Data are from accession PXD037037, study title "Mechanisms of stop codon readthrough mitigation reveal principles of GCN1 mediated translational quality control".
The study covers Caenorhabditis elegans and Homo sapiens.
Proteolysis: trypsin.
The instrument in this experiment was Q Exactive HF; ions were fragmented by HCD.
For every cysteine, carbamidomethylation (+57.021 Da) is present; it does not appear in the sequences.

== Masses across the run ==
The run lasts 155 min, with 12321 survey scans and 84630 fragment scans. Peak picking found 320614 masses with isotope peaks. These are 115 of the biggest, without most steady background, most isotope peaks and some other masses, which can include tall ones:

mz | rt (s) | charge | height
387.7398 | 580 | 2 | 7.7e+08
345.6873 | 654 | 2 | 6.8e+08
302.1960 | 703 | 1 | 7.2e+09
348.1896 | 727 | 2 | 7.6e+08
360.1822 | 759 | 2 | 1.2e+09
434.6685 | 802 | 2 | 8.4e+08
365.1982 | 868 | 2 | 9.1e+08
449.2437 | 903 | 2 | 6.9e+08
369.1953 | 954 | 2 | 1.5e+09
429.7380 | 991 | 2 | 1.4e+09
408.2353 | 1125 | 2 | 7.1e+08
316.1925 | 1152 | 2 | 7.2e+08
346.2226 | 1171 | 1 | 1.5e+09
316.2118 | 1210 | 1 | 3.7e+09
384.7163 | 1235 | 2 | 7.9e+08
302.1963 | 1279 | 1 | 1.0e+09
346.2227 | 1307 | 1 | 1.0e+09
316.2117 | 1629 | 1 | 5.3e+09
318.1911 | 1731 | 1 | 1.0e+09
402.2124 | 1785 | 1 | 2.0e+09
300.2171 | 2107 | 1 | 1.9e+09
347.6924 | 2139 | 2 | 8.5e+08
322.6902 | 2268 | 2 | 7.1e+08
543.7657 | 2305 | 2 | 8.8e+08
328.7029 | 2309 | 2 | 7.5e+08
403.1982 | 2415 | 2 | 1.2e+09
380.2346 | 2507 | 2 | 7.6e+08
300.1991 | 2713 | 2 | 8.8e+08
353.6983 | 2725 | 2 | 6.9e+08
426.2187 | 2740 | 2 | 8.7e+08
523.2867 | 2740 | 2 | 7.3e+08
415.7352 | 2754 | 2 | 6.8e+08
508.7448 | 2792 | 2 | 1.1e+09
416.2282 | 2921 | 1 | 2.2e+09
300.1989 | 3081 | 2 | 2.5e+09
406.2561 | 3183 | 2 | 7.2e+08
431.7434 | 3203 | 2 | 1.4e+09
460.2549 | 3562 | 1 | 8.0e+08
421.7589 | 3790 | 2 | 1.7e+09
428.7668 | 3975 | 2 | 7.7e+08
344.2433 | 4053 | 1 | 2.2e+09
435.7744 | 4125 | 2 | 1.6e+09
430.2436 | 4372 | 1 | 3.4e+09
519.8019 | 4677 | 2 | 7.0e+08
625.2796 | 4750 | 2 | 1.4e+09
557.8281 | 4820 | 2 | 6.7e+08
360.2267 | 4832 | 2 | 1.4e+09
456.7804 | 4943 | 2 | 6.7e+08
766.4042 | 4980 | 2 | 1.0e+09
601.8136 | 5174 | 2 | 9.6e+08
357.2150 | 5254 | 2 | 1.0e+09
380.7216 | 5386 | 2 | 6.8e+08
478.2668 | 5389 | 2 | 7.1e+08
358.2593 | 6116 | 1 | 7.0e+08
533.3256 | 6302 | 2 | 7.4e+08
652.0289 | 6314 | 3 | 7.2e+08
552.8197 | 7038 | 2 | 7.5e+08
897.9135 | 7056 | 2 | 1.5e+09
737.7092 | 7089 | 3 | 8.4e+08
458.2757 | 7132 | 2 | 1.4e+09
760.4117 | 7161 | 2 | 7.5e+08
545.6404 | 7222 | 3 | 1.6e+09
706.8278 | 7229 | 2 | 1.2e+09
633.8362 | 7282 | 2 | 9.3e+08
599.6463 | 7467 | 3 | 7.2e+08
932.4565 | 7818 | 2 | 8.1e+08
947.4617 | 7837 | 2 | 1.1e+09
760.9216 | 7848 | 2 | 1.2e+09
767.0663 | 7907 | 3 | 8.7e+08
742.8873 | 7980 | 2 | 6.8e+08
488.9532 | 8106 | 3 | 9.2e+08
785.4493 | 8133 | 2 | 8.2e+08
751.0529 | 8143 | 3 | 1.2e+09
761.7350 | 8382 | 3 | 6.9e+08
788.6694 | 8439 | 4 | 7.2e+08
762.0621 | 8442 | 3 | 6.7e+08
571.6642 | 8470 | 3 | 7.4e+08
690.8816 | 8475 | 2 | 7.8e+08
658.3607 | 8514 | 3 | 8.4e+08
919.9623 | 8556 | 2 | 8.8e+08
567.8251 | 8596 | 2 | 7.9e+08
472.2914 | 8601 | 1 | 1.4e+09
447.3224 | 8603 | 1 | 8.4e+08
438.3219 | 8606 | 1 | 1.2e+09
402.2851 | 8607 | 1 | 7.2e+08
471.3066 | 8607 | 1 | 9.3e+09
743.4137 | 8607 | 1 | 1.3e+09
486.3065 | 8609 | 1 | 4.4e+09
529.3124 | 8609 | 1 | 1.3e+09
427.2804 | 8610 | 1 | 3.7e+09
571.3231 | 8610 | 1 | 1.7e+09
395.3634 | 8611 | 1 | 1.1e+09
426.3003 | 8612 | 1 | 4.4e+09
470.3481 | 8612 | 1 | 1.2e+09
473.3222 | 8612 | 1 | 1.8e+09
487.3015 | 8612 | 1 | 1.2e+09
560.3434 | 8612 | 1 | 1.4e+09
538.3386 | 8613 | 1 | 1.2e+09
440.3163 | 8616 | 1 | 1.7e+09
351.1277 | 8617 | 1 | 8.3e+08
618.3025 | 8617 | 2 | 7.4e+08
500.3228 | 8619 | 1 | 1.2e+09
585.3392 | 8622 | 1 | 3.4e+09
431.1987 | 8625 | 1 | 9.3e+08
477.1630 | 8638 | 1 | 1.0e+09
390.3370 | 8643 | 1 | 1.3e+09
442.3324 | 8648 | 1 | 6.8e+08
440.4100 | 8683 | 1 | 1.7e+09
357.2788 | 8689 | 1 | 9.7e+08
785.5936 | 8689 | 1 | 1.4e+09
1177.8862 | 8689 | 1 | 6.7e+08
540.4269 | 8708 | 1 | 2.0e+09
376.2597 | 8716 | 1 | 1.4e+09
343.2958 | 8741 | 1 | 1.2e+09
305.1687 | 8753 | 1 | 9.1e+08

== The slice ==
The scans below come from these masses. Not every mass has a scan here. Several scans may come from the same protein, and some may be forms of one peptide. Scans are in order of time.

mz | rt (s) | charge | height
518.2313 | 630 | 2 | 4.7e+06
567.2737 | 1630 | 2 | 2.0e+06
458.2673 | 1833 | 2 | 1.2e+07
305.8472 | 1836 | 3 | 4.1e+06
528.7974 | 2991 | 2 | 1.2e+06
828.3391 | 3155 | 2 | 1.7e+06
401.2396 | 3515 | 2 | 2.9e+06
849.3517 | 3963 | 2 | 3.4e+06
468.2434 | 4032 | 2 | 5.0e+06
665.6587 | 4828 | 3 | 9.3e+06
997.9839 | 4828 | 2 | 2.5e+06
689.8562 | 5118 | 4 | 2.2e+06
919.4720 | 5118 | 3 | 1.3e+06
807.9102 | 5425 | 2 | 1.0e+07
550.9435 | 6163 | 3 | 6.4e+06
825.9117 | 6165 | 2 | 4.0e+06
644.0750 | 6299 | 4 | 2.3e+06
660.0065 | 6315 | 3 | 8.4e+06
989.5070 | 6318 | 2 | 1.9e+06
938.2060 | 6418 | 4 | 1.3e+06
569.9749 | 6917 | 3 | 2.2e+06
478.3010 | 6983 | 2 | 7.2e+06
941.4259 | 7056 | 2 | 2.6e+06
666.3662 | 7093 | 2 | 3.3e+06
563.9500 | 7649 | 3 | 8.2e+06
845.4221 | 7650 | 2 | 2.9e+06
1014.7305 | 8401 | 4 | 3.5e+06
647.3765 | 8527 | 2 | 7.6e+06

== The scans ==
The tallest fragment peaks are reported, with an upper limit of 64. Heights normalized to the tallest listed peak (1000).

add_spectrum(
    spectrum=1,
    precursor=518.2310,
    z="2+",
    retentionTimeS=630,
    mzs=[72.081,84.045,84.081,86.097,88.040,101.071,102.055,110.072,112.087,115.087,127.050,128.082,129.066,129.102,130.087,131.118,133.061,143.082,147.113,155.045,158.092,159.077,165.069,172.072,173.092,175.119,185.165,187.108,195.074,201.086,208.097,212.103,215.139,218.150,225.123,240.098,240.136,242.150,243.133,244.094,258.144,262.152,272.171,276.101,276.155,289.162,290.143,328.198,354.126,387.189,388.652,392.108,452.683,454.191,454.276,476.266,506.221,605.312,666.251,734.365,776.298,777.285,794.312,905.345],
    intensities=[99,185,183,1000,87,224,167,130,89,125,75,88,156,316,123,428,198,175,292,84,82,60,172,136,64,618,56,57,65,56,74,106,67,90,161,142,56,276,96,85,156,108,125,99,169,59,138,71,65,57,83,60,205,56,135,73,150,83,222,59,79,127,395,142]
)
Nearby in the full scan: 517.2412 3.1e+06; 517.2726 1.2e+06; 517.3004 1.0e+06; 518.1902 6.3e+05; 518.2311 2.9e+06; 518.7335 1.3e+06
Marked peaks: 175.119 is y1, 290.143 is y2, 506.221 is y4, 666.251 is y5, 794.312 is y6, 242.150 is b2, 158.092 is y1-NH3, 776.298 is y6-H2O, 777.285 is y6-NH3, 388.652 is y6-H2O++, 905.345 is y7-NH3, 452.683 is y7-H2O++, 225.123 is b2-NH3, 84.045 is imm(E-H2O), 86.097 is imm(L/I), 88.040 is imm(D), 101.071 is imm(Q), 102.055 is imm(E), 112.087 is imm(R-NH3)
Candidates, best first:
* LQQCSEDR, 99%

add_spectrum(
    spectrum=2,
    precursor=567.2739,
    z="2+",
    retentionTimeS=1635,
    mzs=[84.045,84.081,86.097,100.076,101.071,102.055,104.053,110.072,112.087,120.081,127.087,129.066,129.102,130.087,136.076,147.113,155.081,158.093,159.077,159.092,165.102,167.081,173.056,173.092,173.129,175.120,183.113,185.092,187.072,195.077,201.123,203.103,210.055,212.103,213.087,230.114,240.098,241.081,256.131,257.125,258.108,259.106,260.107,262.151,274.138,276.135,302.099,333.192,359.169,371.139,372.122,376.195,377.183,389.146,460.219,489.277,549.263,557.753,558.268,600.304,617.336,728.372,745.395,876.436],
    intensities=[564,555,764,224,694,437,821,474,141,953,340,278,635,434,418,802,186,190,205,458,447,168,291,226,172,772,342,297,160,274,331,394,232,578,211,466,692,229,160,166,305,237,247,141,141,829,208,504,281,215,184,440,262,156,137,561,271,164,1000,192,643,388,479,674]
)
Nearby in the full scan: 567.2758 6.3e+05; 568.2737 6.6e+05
Marked peaks: 175.120 is y1, 262.151 is y2, 376.195 is y3, 489.277 is y4, 617.336 is y5, 745.395 is y6, 876.436 is y7, 258.108 is b2, 389.146 is b3, 158.093 is y1-NH3, 359.169 is y3-NH3, 600.304 is y5-NH3, 728.372 is y6-NH3, 240.098 is b2-H2O, 241.081 is b2-NH3, 371.139 is b3-H2O, 372.122 is b3-NH3, 101.071 is a1, 230.114 is a2, 558.268 is prec-H2O++, 257.125 is internal QQ, 260.107 is internal MQ, 84.045 is imm(E-H2O), 86.097 is imm(L/I), 102.055 is imm(E), 104.053 is imm(M), 112.087 is imm(R-NH3)
Candidates, best first:
* QEMQQLNSR, 99%

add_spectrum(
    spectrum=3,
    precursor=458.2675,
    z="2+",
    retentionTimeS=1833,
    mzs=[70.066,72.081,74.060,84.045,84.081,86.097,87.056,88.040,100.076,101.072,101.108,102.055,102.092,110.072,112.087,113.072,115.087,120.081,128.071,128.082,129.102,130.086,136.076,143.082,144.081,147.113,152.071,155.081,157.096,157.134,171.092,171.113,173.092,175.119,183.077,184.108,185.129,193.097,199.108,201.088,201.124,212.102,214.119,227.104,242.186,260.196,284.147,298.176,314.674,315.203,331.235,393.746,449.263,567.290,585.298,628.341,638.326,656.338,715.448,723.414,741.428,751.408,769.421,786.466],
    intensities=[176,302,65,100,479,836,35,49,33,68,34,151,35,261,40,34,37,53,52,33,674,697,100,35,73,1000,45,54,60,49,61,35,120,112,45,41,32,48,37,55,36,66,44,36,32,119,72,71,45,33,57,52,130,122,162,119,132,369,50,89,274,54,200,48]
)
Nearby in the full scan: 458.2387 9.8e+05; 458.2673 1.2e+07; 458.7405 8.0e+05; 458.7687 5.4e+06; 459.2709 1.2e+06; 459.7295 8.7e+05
Marked peaks: 147.113 is y1, 260.196 is y2, 331.235 is y3, 715.448 is y6, 393.746 is y7++, 201.088 is b2, 585.298 is b5, 656.338 is b6, 769.421 is b7, 129.102 is y1-H2O, 130.086 is y1-NH3, 242.186 is y2-H2O, 183.077 is b2-H2O, 567.290 is b5-H2O, 284.147 is b5-H2O++, 638.326 is b6-H2O, 751.408 is b7-H2O, 102.055 is a1, 173.092 is a2, 628.341 is a6, 741.428 is a7, 449.263 is prec-H2O++, 157.134 is internal AI-CO, 185.129 is internal AI, 84.045 is imm(E-H2O), 84.081 is imm(K-NH3), 86.097 is imm(L/I), 88.040 is imm(D), 101.108 is imm(K), 112.087 is imm(R-NH3)
Candidates, best first:
* EAIRDAIK, 99%

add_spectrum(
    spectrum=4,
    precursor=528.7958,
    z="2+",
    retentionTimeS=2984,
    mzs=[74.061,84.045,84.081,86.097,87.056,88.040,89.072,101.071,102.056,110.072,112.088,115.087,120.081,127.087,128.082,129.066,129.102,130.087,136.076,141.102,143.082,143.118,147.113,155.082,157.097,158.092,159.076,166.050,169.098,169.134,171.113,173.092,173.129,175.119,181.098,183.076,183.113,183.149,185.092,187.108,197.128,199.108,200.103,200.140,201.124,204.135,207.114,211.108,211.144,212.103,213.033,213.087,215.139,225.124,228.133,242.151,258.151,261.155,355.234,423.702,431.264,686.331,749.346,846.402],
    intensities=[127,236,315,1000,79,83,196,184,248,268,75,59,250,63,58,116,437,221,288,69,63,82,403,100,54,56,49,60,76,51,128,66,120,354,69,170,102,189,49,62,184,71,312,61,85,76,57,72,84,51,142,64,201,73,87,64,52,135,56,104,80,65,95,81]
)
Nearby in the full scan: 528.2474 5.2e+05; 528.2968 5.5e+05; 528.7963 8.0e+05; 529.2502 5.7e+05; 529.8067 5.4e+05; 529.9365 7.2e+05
Marked peaks: 147.113 is y1, 204.135 is y2, 261.155 is y3, 431.264 is y5, 228.133 is b2, 129.102 is y1-H2O, 130.087 is y1-NH3, 187.108 is y2-NH3, 211.108 is b2-NH3, 200.140 is a2, 84.081 is imm(K-NH3), 86.097 is imm(L/I), 87.056 is imm(N)
Candidates, best first:
* LNNNGLGIGGK, 98%

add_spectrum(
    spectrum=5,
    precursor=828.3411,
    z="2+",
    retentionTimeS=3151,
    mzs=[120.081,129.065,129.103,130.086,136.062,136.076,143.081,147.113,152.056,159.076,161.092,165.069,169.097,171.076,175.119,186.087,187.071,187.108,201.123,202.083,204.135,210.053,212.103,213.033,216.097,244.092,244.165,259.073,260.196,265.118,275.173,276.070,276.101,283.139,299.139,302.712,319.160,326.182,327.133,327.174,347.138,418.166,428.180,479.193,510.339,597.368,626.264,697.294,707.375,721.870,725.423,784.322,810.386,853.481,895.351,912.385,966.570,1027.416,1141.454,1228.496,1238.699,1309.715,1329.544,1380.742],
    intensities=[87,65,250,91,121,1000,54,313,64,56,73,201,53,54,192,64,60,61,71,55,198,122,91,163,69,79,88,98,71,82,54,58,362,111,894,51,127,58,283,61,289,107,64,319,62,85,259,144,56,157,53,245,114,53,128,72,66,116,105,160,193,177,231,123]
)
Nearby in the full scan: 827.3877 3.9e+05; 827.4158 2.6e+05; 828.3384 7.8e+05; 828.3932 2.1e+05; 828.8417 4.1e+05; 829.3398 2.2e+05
Marked peaks: 147.113 is y1, 204.135 is y2, 319.160 is y3, 479.193 is y4, 626.264 is y5, 697.294 is y6, 784.322 is y7, 912.385 is y8, 1027.416 is y9, 1141.454 is y10, 1228.496 is y11, 1329.544 is y12, 327.133 is b2, 428.180 is b3, 129.103 is y1-H2O, 130.086 is y1-NH3, 187.108 is y2-NH3, 895.351 is y8-NH3, 299.139 is a2, 159.076 is internal SA, 202.083 is internal SN, 216.097 is internal QS, 244.092 is internal DQ, 265.118 is internal YT, 120.081 is imm(F), 136.076 is imm(Y)
Candidates, best first:
* YYTSNDQSAFCDGK, 99%

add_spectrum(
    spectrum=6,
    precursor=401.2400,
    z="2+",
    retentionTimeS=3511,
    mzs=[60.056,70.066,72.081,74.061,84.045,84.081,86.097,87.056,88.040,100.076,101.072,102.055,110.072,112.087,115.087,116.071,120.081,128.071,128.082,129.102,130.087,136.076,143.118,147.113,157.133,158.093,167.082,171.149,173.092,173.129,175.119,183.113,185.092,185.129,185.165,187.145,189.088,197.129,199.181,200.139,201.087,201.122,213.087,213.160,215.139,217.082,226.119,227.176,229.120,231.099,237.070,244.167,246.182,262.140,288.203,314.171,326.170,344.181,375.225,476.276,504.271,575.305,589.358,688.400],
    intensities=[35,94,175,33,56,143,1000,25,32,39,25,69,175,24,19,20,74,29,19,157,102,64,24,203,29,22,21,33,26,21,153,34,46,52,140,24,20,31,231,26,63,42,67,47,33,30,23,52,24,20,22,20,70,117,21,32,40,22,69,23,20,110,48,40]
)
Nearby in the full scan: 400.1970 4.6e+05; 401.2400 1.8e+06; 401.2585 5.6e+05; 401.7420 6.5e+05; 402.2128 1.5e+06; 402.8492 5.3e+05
Marked peaks: 147.113 is y1, 262.140 is y2, 375.225 is y3, 504.271 is y4, 575.305 is y5, 688.400 is y6, 227.176 is b2, 129.102 is y1-H2O, 130.087 is y1-NH3, 199.181 is a2, 157.133 is internal IA-CO, 173.092 is internal AE-CO, 185.129 is internal IA, 201.087 is internal AE, 201.122 is internal LD-CO, 229.120 is internal LD, 314.171 is internal IAE, 84.045 is imm(E-H2O), 84.081 is imm(K-NH3), 86.097 is imm(L/I), 88.040 is imm(D), 102.055 is imm(E)
Candidates, best first:
* IIAELDK, 90%

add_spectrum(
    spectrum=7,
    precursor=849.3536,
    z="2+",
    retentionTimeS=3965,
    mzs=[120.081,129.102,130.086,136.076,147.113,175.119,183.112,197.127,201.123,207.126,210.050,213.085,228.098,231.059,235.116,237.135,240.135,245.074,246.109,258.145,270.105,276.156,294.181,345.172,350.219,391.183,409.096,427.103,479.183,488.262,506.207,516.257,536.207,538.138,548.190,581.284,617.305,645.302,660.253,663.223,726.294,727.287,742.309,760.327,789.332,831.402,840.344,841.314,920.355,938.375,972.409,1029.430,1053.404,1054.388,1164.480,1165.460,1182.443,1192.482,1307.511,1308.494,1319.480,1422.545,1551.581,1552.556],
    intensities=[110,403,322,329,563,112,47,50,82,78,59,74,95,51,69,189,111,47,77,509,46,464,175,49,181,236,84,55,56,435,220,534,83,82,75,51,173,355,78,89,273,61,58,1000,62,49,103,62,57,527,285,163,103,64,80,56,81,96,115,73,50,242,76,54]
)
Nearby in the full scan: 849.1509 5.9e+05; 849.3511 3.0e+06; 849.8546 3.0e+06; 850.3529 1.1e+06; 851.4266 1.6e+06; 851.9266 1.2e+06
Marked peaks: 147.113 is y1, 276.156 is y2, 391.183 is y3, 506.207 is y4, 726.294 is y6, 841.314 is y7, 938.375 is y8, 1053.404 is y9, 1182.443 is y10, 660.253 is y11++, 516.257 is b5, 645.302 is b6, 760.327 is b7, 972.409 is b9, 1029.430 is b10, 1192.482 is b11, 1307.511 is b12, 1422.545 is b13, 1551.581 is b14, 129.102 is y1-H2O, 130.086 is y1-NH3, 258.145 is y2-H2O, 920.355 is y8-H2O, 742.309 is b7-H2O, 197.127 is a2, 488.262 is a5, 617.305 is a6, 840.344 is prec-H2O++, 213.085 is internal DP, 663.223 is internal PDGYDD, 136.076 is imm(Y)
Candidates, best first:
* (-17.03)-QLGPHEDPDGYDDEK, 99%

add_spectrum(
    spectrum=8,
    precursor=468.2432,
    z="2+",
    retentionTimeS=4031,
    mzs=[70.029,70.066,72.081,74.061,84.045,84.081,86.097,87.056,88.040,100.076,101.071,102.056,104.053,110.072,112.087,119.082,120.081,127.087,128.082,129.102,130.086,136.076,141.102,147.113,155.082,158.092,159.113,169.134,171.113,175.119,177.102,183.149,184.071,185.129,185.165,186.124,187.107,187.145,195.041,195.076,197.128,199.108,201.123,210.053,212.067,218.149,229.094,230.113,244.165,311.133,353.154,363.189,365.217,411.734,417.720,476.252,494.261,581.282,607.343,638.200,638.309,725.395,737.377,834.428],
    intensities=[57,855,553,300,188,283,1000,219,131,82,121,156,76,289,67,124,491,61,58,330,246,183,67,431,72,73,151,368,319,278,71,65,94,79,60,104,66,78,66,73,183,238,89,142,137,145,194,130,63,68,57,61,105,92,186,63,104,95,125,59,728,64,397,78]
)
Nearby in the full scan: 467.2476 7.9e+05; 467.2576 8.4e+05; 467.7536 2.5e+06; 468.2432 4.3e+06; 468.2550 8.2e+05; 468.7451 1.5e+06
Marked peaks: 175.119 is y1, 581.282 is y4, 638.309 is y5, 737.377 is y6, 834.428 is y7, 417.720 is y7++, 199.108 is b2, 158.092 is y1-NH3, 74.061 is a1, 171.113 is a2, 70.066 is imm(P), 72.081 is imm(V), 112.087 is imm(R-NH3), 120.081 is imm(F)
Candidates, best first:
* TPVGFCVR, 99%

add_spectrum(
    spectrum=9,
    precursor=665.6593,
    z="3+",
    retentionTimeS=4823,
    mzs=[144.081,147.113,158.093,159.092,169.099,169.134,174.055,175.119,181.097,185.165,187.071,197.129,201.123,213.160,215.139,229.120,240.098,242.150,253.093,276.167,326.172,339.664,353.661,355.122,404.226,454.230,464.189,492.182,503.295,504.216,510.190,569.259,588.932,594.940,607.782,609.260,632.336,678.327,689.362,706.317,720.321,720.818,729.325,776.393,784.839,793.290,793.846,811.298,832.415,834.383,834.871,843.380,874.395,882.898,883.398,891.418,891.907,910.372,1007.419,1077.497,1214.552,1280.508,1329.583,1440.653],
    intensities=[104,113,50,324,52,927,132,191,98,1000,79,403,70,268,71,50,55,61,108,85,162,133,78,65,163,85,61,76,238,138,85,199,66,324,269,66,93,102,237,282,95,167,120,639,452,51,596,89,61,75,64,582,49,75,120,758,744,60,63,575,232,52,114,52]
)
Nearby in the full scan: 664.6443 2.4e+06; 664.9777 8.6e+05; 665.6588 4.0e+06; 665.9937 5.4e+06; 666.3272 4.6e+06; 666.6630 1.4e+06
Marked peaks: 175.119 is y1, 276.167 is y2, 404.226 is y3, 503.295 is y4, 632.336 is y5, 689.362 is y6, 776.393 is y7, 891.418 is y8, 1077.497 is y9, 1214.552 is y10, 607.782 is y10++, 1329.583 is y11, 729.325 is y12++, 793.846 is y13++, 843.380 is y14++, 891.907 is y15++, 594.940 is y15+++, 213.160 is b2, 158.093 is y1-NH3, 874.395 is y8-NH3, 720.321 is y12-H2O++, 720.818 is y12-NH3++, 784.839 is y13-H2O++, 834.871 is y14-NH3++, 882.898 is y15-H2O++, 883.398 is y15-NH3++, 185.165 is a2, 169.134 is internal VP-CO, 187.071 is internal GE, 197.129 is internal VP, 201.123 is internal VE-CO, 229.120 is internal VE, 253.093 is internal DH, 326.172 is internal PVE, 454.230 is internal PVEQ, 569.259 is internal PVEQD, 706.317 is internal PVEQDH, 159.092 is imm(W)
Candidates, best first:
* LVPVEQDHWDSGEVQTR, 99%

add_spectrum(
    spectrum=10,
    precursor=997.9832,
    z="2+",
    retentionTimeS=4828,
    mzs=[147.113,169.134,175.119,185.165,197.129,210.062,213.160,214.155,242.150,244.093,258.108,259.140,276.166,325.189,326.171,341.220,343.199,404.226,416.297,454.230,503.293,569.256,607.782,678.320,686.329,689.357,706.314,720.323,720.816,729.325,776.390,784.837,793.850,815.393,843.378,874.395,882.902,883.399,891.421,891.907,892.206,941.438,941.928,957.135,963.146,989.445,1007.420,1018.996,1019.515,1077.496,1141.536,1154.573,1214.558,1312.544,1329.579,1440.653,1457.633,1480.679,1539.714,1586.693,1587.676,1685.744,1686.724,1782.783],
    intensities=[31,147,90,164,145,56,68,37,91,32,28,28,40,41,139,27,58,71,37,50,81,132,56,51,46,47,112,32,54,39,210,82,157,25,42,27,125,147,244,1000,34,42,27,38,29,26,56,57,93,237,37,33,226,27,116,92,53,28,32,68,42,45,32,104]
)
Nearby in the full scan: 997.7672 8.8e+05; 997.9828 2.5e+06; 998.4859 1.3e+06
The same neutral mass as scan 9, at another charge and at about the same time. The peaks in common include that scan's y9, y10, y10++, y11, y12++, y13++, y14++ and y15++.
Marked peaks: 175.119 is y1, 276.166 is y2, 404.226 is y3, 503.293 is y4, 689.357 is y6, 776.390 is y7, 891.421 is y8, 1077.496 is y9, 1214.558 is y10, 607.782 is y10++, 1329.579 is y11, 1457.633 is y12, 729.325 is y12++, 1586.693 is y13, 793.850 is y13++, 1685.744 is y14, 843.378 is y14++, 1782.783 is y15, 891.907 is y15++, 941.438 is y16++, 213.160 is b2, 259.140 is y2-NH3, 874.395 is y8-NH3, 1312.544 is y11-NH3, 720.323 is y12-H2O++, 720.816 is y12-NH3++, 784.837 is y13-H2O++, 882.902 is y15-H2O++, 883.399 is y15-NH3++, 185.165 is a2, 169.134 is internal VP-CO, 197.129 is internal VP, 244.093 is internal QD, 258.108 is internal EQ, 326.171 is internal PVE, 454.230 is internal PVEQ, 569.256 is internal PVEQD, 706.314 is internal PVEQDH
Candidates, best first:
* LVPVEQDHWDSGEVQTR, 99%

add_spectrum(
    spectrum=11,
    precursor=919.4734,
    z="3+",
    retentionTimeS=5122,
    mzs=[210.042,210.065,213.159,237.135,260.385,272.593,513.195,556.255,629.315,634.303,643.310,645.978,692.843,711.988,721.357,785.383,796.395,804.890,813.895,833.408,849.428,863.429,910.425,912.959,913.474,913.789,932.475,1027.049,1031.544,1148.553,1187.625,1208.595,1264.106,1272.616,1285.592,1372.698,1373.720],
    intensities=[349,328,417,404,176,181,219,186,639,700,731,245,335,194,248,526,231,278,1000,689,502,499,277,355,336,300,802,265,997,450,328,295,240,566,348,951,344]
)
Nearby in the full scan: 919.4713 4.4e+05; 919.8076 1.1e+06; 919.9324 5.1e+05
Marked peaks: 634.303 is y5, 833.408 is y7, 932.475 is y8, 1031.544 is y9, 1187.625 is y11, 1372.698 is y13, 1272.616 is y23++, 213.159 is b2, 1148.553 is b10, 643.310 is b11++, 692.843 is b12++, 721.357 is b13++, 785.383 is b14++, 813.895 is b15++, 863.429 is b16++, 912.959 is b17++, 1264.106 is y23-NH3++, 804.890 is b15-H2O++, 913.474 is prec-H2O+++, 913.789 is prec-NH3+++, 237.135 is internal HV
Candidates, best first:
* LVESEEGRFTHVGQGVVVAQQETTR, 90%

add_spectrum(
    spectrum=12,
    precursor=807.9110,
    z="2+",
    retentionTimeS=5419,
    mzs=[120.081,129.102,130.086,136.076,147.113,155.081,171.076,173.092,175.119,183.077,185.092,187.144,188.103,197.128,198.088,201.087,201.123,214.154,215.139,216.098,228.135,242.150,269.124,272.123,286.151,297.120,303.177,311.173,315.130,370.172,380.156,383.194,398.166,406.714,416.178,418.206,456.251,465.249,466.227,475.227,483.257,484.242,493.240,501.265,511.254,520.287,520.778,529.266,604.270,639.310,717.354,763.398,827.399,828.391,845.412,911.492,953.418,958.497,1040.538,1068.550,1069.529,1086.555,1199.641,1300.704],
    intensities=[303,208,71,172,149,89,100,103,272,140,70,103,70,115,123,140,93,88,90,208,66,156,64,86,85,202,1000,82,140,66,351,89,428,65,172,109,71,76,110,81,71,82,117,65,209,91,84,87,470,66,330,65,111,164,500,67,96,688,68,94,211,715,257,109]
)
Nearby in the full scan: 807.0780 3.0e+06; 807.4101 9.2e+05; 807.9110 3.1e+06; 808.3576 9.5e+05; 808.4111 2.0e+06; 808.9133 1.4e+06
Marked peaks: 175.119 is y1, 303.177 is y2, 418.206 is y3, 604.270 is y5, 717.354 is y6, 845.412 is y7, 958.497 is y8, 1086.555 is y9, 1199.641 is y10, 201.087 is b2, 315.130 is b3, 416.178 is b4, 529.266 is b5, 286.151 is y2-NH3, 827.399 is y7-H2O, 828.391 is y7-NH3, 1069.529 is y9-NH3, 183.077 is b2-H2O, 297.120 is b3-H2O, 398.166 is b4-H2O, 511.254 is b5-H2O, 639.310 is b6-H2O, 173.092 is a2, 501.265 is a5, 187.144 is internal TL-CO, 188.103 is internal NT-CO, 197.128 is internal TL-H2O, 198.088 is internal NT-H2O, 214.154 is internal LQ-CO, 215.139 is internal TL, 216.098 is internal NT, 242.150 is internal LQ
Candidates, best first:
* EANTLQIQLGEDQR, 99%

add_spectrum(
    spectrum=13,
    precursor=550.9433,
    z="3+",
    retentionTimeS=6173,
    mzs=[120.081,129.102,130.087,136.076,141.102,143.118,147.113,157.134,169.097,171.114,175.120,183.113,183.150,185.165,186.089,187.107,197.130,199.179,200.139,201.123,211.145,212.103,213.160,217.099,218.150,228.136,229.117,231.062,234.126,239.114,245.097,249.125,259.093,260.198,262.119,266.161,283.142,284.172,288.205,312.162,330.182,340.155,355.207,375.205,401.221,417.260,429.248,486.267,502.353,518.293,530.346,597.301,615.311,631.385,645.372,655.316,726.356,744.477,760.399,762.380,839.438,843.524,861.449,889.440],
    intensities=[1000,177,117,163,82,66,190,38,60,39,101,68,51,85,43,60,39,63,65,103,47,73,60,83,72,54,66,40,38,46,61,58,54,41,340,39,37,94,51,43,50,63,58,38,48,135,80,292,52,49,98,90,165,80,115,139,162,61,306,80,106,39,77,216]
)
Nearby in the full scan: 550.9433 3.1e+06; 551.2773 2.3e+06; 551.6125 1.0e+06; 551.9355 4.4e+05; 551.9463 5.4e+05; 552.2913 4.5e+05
Marked peaks: 147.113 is y1, 218.150 is y2, 429.248 is y4, 486.267 is y5, 615.311 is y6, 762.380 is y7, 417.260 is b3, 530.346 is b4, 645.372 is b5, 760.399 is b6, 889.440 is b7, 129.102 is y1-H2O, 130.087 is y1-NH3, 200.139 is y2-H2O, 201.123 is y2-NH3, 597.301 is y6-H2O, 502.353 is a4, 861.449 is a7, 186.089 is internal NA, 212.103 is internal PN, 229.117 is internal ID, 231.062 is internal DD, 283.142 is internal PNA, 120.081 is imm(F)
Candidates, best first:
* RFLIDDEFEGPNAK, 99%

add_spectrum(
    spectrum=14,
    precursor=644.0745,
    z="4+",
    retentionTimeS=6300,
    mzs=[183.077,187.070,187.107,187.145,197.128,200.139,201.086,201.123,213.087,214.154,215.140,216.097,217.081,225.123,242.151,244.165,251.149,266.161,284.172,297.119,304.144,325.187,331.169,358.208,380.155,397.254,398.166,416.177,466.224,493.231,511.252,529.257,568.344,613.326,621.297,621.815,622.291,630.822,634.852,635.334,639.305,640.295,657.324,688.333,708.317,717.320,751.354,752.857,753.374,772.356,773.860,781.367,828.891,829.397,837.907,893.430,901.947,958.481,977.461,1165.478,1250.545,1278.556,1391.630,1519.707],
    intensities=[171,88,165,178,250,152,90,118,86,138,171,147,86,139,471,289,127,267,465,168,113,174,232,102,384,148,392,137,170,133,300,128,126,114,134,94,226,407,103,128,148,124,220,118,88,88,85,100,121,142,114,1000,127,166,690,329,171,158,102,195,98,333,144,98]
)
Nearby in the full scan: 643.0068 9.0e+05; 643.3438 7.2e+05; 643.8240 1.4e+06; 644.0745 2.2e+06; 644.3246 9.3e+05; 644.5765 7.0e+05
Marked peaks: 284.172 is y2, 397.254 is y3, 613.326 is y5, 630.822 is y10++, 688.333 is y11++, 752.857 is y12++, 781.367 is y13++, 837.907 is y14++, 901.947 is y15++, 958.481 is y16++, 753.374 is y19+++, 201.086 is b2, 416.177 is b4, 529.257 is b5, 657.324 is b6, 266.161 is y2-H2O, 621.815 is y10-H2O++, 772.356 is y13-H2O++, 828.891 is y14-H2O++, 829.397 is y14-NH3++, 893.430 is y15-NH3++, 183.077 is b2-H2O, 297.119 is b3-H2O, 398.166 is b4-H2O, 511.252 is b5-H2O, 639.305 is b6-H2O, 640.295 is b6-NH3, 187.070 is internal GE, 187.145 is internal TL-CO, 197.128 is internal TL-H2O, 214.154 is internal LQ-CO, 215.140 is internal TL, 216.097 is internal NT, 217.081 is internal ES, 242.151 is internal LQ, 251.149 is internal LH
Candidates, best first:
* EANTLQIQLGEDQRAYESELHK via the M+1 peak, 99%

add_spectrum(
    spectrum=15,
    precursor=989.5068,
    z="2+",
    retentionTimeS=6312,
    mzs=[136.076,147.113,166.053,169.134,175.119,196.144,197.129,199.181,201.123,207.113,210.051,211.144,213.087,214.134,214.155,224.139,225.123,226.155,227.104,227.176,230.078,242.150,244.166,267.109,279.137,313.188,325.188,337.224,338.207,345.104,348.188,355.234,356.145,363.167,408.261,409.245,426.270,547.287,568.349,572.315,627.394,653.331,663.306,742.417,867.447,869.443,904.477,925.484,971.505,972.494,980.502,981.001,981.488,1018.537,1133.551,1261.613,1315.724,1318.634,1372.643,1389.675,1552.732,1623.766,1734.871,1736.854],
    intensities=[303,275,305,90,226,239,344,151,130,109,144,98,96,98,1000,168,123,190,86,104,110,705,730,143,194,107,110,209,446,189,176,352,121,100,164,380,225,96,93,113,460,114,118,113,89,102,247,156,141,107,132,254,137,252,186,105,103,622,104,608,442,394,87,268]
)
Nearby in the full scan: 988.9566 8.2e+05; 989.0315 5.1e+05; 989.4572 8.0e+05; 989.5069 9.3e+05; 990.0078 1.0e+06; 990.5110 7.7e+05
Marked peaks: 147.113 is y1, 244.166 is y2, 627.394 is y5, 742.417 is y6, 1018.537 is y8, 1133.551 is y9, 1261.613 is y10, 1318.634 is y11, 1389.675 is y12, 1552.732 is y13, 1623.766 is y14, 1736.854 is y15, 925.484 is y16++, 242.150 is b2, 355.234 is b3, 426.270 is b4, 226.155 is y2-H2O, 1372.643 is y12-NH3, 224.139 is b2-H2O, 225.123 is b2-NH3, 337.224 is b3-H2O, 338.207 is b3-NH3, 408.261 is b4-H2O, 409.245 is b4-NH3, 572.315 is b5-NH3, 214.155 is a2, 980.502 is prec-H2O++, 981.001 is prec-NH3++, 199.181 is internal IL-CO, 211.144 is internal IP, 227.176 is internal IL, 230.078 is internal DN, 348.188 is internal LAY, 363.167 is internal AYAG, 136.076 is imm(Y)
Candidates, best first:
* QILAYAGQDFEDNRIPK, 99%

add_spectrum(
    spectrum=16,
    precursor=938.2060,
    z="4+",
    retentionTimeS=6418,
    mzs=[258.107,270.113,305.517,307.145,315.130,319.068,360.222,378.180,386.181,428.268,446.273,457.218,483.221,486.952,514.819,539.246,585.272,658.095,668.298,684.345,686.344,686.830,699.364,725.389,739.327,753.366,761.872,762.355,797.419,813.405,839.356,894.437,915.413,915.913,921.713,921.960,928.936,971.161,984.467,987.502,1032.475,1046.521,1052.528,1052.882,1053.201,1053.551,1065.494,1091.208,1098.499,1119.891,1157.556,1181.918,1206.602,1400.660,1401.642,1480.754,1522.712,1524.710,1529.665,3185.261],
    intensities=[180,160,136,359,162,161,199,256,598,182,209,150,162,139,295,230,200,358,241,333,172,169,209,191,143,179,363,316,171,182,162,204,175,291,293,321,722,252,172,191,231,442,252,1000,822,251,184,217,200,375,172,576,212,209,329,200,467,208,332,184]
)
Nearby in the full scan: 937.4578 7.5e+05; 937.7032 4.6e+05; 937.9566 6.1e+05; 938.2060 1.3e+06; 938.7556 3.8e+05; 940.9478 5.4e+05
Marked peaks: no ion series assigned
Candidates, best first: unidentified

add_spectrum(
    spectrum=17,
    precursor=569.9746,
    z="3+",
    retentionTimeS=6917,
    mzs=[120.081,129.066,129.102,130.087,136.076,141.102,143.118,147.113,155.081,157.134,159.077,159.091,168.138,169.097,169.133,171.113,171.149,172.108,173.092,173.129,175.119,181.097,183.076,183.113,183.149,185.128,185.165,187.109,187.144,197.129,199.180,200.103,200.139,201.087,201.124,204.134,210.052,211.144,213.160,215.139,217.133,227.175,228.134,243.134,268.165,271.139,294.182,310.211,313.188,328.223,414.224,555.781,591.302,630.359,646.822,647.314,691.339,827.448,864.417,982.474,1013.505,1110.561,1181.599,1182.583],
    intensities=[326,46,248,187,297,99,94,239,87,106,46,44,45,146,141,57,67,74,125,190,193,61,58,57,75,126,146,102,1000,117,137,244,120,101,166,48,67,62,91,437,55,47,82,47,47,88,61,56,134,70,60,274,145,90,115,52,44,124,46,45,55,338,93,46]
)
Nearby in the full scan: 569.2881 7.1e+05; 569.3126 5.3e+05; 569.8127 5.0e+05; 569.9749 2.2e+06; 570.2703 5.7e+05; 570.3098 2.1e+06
Marked peaks: 147.113 is y1, 294.182 is y2, 827.448 is y6, 414.224 is y6++, 1013.505 is y8, 1110.561 is y9, 555.781 is y9++, 1181.599 is y10, 591.302 is y10++, 215.139 is b2, 328.223 is b3, 129.102 is y1-H2O, 130.087 is y1-NH3, 646.822 is y11-NH3++, 197.129 is b2-H2O, 310.211 is b3-H2O, 187.144 is a2, 141.102 is internal AP-CO, 157.134 is internal LA-CO, 169.097 is internal AP, 172.108 is internal AQ-CO, 185.128 is internal LA, 199.180 is internal LL-CO, 200.103 is internal AQ, 227.175 is internal LL, 271.139 is internal AQA, 313.188 is internal LAQ, 120.081 is imm(F)
Candidates, best first:
* TLLAQAPADTREFFK, 99%

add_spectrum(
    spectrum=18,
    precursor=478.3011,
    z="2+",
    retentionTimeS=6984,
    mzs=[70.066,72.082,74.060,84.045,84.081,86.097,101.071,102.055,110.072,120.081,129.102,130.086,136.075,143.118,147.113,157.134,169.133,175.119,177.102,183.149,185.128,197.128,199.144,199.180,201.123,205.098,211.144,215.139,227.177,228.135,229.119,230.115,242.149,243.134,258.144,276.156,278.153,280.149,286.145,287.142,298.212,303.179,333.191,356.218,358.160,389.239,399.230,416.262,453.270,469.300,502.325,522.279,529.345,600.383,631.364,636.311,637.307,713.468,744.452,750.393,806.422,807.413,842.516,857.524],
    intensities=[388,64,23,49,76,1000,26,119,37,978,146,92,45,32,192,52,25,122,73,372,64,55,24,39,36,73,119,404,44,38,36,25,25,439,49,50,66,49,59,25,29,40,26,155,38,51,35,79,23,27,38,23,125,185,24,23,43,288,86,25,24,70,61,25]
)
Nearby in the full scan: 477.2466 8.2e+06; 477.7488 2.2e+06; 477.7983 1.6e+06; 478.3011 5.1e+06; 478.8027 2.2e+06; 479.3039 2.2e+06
Marked peaks: 175.119 is y1, 303.179 is y2, 416.262 is y3, 529.345 is y4, 600.383 is y5, 713.468 is y6, 842.516 is y7, 243.134 is b2, 356.218 is b3, 215.139 is a2, 469.300 is prec-H2O++, 157.134 is internal LA-CO, 185.128 is internal LA, 199.180 is internal LL-CO, 227.177 is internal LL, 242.149 is internal LQ, 298.212 is internal LAL, 84.045 is imm(E-H2O), 86.097 is imm(L/I), 101.071 is imm(Q), 102.055 is imm(E)
Candidates, best first:
* LELALLQR, 99%

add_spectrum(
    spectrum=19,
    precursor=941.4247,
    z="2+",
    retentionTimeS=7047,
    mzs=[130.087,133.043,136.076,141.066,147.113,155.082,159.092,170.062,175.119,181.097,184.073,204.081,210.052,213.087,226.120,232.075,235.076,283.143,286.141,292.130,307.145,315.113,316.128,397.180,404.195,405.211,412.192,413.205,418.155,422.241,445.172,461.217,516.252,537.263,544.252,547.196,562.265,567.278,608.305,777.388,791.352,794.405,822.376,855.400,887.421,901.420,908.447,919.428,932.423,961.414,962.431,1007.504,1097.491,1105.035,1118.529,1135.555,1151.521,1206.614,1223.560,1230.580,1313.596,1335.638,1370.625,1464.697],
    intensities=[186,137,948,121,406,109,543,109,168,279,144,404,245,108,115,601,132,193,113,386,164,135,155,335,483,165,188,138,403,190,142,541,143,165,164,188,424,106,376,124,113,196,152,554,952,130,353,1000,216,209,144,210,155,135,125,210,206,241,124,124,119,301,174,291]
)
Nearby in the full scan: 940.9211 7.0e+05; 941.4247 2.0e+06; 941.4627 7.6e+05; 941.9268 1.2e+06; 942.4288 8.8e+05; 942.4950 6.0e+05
Marked peaks: 147.113 is y1, 422.241 is y3, 537.263 is y4, 608.305 is y5, 794.405 is y7, 908.447 is y8, 1206.614 is y11, 1464.697 is y13, 232.075 is b2, 418.155 is b3, 547.196 is b4, 130.087 is y1-NH3, 405.211 is y3-NH3, 133.043 is a1, 204.081 is a2, 932.423 is prec-H2O++, 286.141 is internal VAD, 445.172 is internal WEE, 159.092 is imm(W)
Candidates, best first:
* CAWEEAQVNSVADQFK, 99%

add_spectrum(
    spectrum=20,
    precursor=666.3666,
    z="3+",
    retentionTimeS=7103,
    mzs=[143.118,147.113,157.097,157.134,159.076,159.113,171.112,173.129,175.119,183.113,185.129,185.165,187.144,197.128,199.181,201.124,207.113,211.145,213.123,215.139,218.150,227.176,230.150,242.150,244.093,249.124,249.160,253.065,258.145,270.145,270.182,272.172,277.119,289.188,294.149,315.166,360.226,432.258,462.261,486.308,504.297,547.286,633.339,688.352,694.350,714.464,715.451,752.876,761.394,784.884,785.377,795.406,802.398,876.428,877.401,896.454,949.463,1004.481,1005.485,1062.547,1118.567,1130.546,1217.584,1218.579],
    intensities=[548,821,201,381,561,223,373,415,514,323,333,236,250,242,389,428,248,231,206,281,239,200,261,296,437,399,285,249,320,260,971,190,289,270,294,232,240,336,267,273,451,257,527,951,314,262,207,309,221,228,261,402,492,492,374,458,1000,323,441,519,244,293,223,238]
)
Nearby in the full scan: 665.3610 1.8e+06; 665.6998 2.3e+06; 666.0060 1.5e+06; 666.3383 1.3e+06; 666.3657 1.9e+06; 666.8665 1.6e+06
Marked peaks: 147.113 is y1, 218.150 is y2, 289.188 is y3, 360.226 is y4, 714.464 is y7, 504.297 is b4, 633.339 is b5, 761.394 is b6, 876.428 is b7, 1004.481 is b8, 201.124 is y2-NH3, 688.352 is b11-H2O++, 752.876 is b12-NH3++, 1005.485 is b8 13C
Candidates, best first:
* RLYAEQDQLYLQLAAAK via the M+3 peak, 99%

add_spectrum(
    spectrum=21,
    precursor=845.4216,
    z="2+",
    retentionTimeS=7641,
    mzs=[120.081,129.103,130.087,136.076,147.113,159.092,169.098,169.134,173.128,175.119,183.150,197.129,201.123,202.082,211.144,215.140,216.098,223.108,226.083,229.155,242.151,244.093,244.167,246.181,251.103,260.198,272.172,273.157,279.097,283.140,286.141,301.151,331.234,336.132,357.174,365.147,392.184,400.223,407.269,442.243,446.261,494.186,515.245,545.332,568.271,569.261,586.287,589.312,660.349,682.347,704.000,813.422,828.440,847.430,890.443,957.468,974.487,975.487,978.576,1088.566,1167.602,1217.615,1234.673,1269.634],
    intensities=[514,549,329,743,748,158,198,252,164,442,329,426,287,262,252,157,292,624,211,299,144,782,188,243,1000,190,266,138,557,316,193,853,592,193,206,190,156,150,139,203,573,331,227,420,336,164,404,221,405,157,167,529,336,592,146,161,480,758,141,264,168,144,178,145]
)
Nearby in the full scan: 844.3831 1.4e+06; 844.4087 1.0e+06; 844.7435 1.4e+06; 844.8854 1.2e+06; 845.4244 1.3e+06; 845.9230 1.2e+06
Marked peaks: 147.113 is y1, 246.181 is y2, 279.097 is b2, 392.184 is b3, 890.443 is b7, 129.103 is y1-H2O, 130.087 is y1-NH3, 229.155 is y2-NH3, 1167.602 is y9-NH3, 251.103 is a2, 813.422 is prec-CH4SO++, 120.081 is imm(F), 136.076 is imm(Y)
Candidates, best first:
* DYLNEVRPYFM(+15.99)VK, 90%

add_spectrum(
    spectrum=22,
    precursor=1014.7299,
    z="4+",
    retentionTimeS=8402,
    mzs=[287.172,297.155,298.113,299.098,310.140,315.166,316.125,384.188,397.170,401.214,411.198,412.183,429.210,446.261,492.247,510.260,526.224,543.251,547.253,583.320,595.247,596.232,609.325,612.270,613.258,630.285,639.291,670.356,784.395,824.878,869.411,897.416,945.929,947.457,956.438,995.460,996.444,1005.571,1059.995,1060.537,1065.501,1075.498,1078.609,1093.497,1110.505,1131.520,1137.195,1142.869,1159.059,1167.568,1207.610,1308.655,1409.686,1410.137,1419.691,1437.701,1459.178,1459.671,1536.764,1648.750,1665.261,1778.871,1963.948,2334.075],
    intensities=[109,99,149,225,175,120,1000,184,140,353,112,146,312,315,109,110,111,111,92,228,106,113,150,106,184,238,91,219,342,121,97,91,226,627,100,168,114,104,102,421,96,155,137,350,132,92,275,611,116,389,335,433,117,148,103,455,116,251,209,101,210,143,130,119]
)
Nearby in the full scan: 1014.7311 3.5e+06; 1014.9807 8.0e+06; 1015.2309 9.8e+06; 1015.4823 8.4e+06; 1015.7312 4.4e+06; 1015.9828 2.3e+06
Marked peaks: 446.261 is y4, 583.320 is y5, 670.356 is y6, 784.395 is y7, 947.457 is y8, 1060.537 is y9, 1207.610 is y10, 1308.655 is y11, 1437.701 is y12, 1536.764 is y13, 1778.871 is y16, 1963.948 is y18, 1167.568 is y21++, 1459.178 is y26++, 1665.261 is y30++, 1142.869 is y31+++, 316.125 is b4, 429.210 is b5, 543.251 is b6, 630.285 is b7, 384.188 is y7-NH3++, 1419.691 is y12-H2O, 1159.059 is y21-NH3++, 298.113 is b4-H2O, 299.098 is b4-NH3, 411.198 is b5-H2O, 412.183 is b5-NH3, 526.224 is b6-NH3, 612.270 is b7-H2O, 613.258 is b7-NH3, 401.214 is a5, 297.155 is internal INS-H2O, 310.140 is internal PPD, 315.166 is internal INS, 397.170 is internal SPPD, 609.325 is internal PPDSIV, 1459.671 is y26++ 13C
Candidates, best first:
* NSGGINSPPDSIVMESHPSWGQGGQVETFLYNSHGIEK, 99%

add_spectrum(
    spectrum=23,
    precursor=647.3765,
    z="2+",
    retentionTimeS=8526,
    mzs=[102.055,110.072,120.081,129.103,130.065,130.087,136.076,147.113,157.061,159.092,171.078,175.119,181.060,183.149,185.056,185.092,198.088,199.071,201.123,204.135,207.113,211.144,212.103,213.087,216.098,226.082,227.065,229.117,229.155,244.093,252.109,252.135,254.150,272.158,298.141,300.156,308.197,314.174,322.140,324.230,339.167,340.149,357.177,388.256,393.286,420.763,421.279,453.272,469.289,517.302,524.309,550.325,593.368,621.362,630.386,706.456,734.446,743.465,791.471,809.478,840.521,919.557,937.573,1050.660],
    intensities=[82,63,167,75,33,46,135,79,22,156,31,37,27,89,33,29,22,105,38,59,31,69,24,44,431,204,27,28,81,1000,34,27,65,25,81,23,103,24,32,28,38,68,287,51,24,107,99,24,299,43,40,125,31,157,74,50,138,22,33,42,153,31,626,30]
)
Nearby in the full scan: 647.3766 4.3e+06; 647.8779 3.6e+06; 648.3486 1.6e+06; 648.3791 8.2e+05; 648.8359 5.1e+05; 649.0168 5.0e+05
Marked peaks: 147.113 is y1, 204.135 is y2, 388.256 is y4, 517.302 is y5, 630.386 is y6, 743.465 is y7, 840.521 is y8, 420.763 is y8++, 937.573 is y9, 469.289 is y9++, 1050.660 is y10, 244.093 is b2, 357.177 is b3, 129.103 is y1-H2O, 130.087 is y1-NH3, 919.557 is y9-H2O, 226.082 is b2-H2O, 227.065 is b2-NH3, 339.167 is b3-H2O, 340.149 is b3-NH3, 216.098 is a2, 183.149 is internal IP-CO, 211.144 is internal IP, 308.197 is internal IPP, 314.174 is internal LEA, 324.230 is internal PIL, 421.279 is internal IPPI, 453.272 is internal PILE, 524.309 is internal PILEA, 550.325 is internal PPILE, 621.362 is internal PPILEA, 102.055 is imm(E)
Candidates, best first:
* NEIPPILEALGK, 99%

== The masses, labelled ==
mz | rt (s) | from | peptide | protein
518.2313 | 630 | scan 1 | LQQCSEDR | cbd-1
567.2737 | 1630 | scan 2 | QEMQQLNSR | ifb-2
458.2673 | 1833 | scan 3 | EAIRDAIK | cbd-1
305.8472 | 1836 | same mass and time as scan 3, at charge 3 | EAIRDAIK | cbd-1
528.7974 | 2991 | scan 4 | LNNNGLGIGGK | ran-2
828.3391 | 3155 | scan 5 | YYTSNDQSAFCDGK | cbd-1
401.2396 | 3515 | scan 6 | IIAELDK | ran-2 (or a close relative)
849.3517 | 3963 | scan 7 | (-17.03)-QLGPHEDPDGYDDEK | cbd-1
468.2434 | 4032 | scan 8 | TPVGFCVR | cbd-1
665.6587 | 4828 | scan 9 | LVPVEQDHWDSGEVQTR | ifb-2
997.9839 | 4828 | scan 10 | LVPVEQDHWDSGEVQTR | ifb-2
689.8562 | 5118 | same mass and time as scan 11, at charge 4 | LVESEEGRFTHVGQGVVVAQQETTR | ifb-2
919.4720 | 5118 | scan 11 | LVESEEGRFTHVGQGVVVAQQETTR | ifb-2
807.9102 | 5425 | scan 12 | EANTLQIQLGEDQR | ifb-2
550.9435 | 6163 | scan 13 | RFLIDDEFEGPNAK | cbd-1
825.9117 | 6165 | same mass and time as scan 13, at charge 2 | RFLIDDEFEGPNAK | cbd-1
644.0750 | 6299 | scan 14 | EANTLQIQLGEDQRAYESELHK via the M+1 peak | ifb-2
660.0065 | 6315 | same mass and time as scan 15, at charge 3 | QILAYAGQDFEDNRIPK | gst-7
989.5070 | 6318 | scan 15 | QILAYAGQDFEDNRIPK | gst-7
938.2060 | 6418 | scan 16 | unlabelled | -
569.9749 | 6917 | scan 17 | TLLAQAPADTREFFK | ifb-2
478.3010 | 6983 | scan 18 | LELALLQR | ran-2
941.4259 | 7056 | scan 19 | CAWEEAQVNSVADQFK | gst-7
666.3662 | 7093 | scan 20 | RLYAEQDQLYLQLAAAK via the M+3 peak | ifb-2
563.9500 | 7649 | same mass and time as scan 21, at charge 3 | DYLNEVRPYFM(+15.99)VK | gst-7
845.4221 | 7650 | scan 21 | DYLNEVRPYFM(+15.99)VK | gst-7
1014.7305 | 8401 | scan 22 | NSGGINSPPDSIVMESHPSWGQGGQVETFLYNSHGIEK | ifb-2
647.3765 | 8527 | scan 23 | NEIPPILEALGK | ran-2

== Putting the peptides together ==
- Scans 1, 3, 5, 7, 8 and 13: 6 peptides of Chitin-binding domain protein cbd-1 (cbd-1, O45599). These scans cover residues 479-492, 511-525, 1038-1045, 1082-1089, 1136-1143 and 1172-1185 of its 1319 residues.
- Scans 2, 9, 10, 11, 12, 14, 17, 20 and 22: 8 peptides of Intermediate filament protein ifb-2 (ifb-2, Q19286). These scans cover residues 41-49, 169-185, 225-239, 320-341, 380-421 and 494-531 of its 543 residues.
- Scans 4, 6, 18 and 23: 4 peptides of Ran GTPase-activating protein 2 (ran-2, P34342). These scans cover residues 304-310, 521-532, 576-586 and 948-955 of its 960 residues. 1 of the peptides could also come from a close relative.
- Scans 15, 19 and 21: 3 peptides of Probable glutathione S-transferase 7 (gst-7, P91253). These scans cover residues 20-36 and 81-109 of its 206 residues.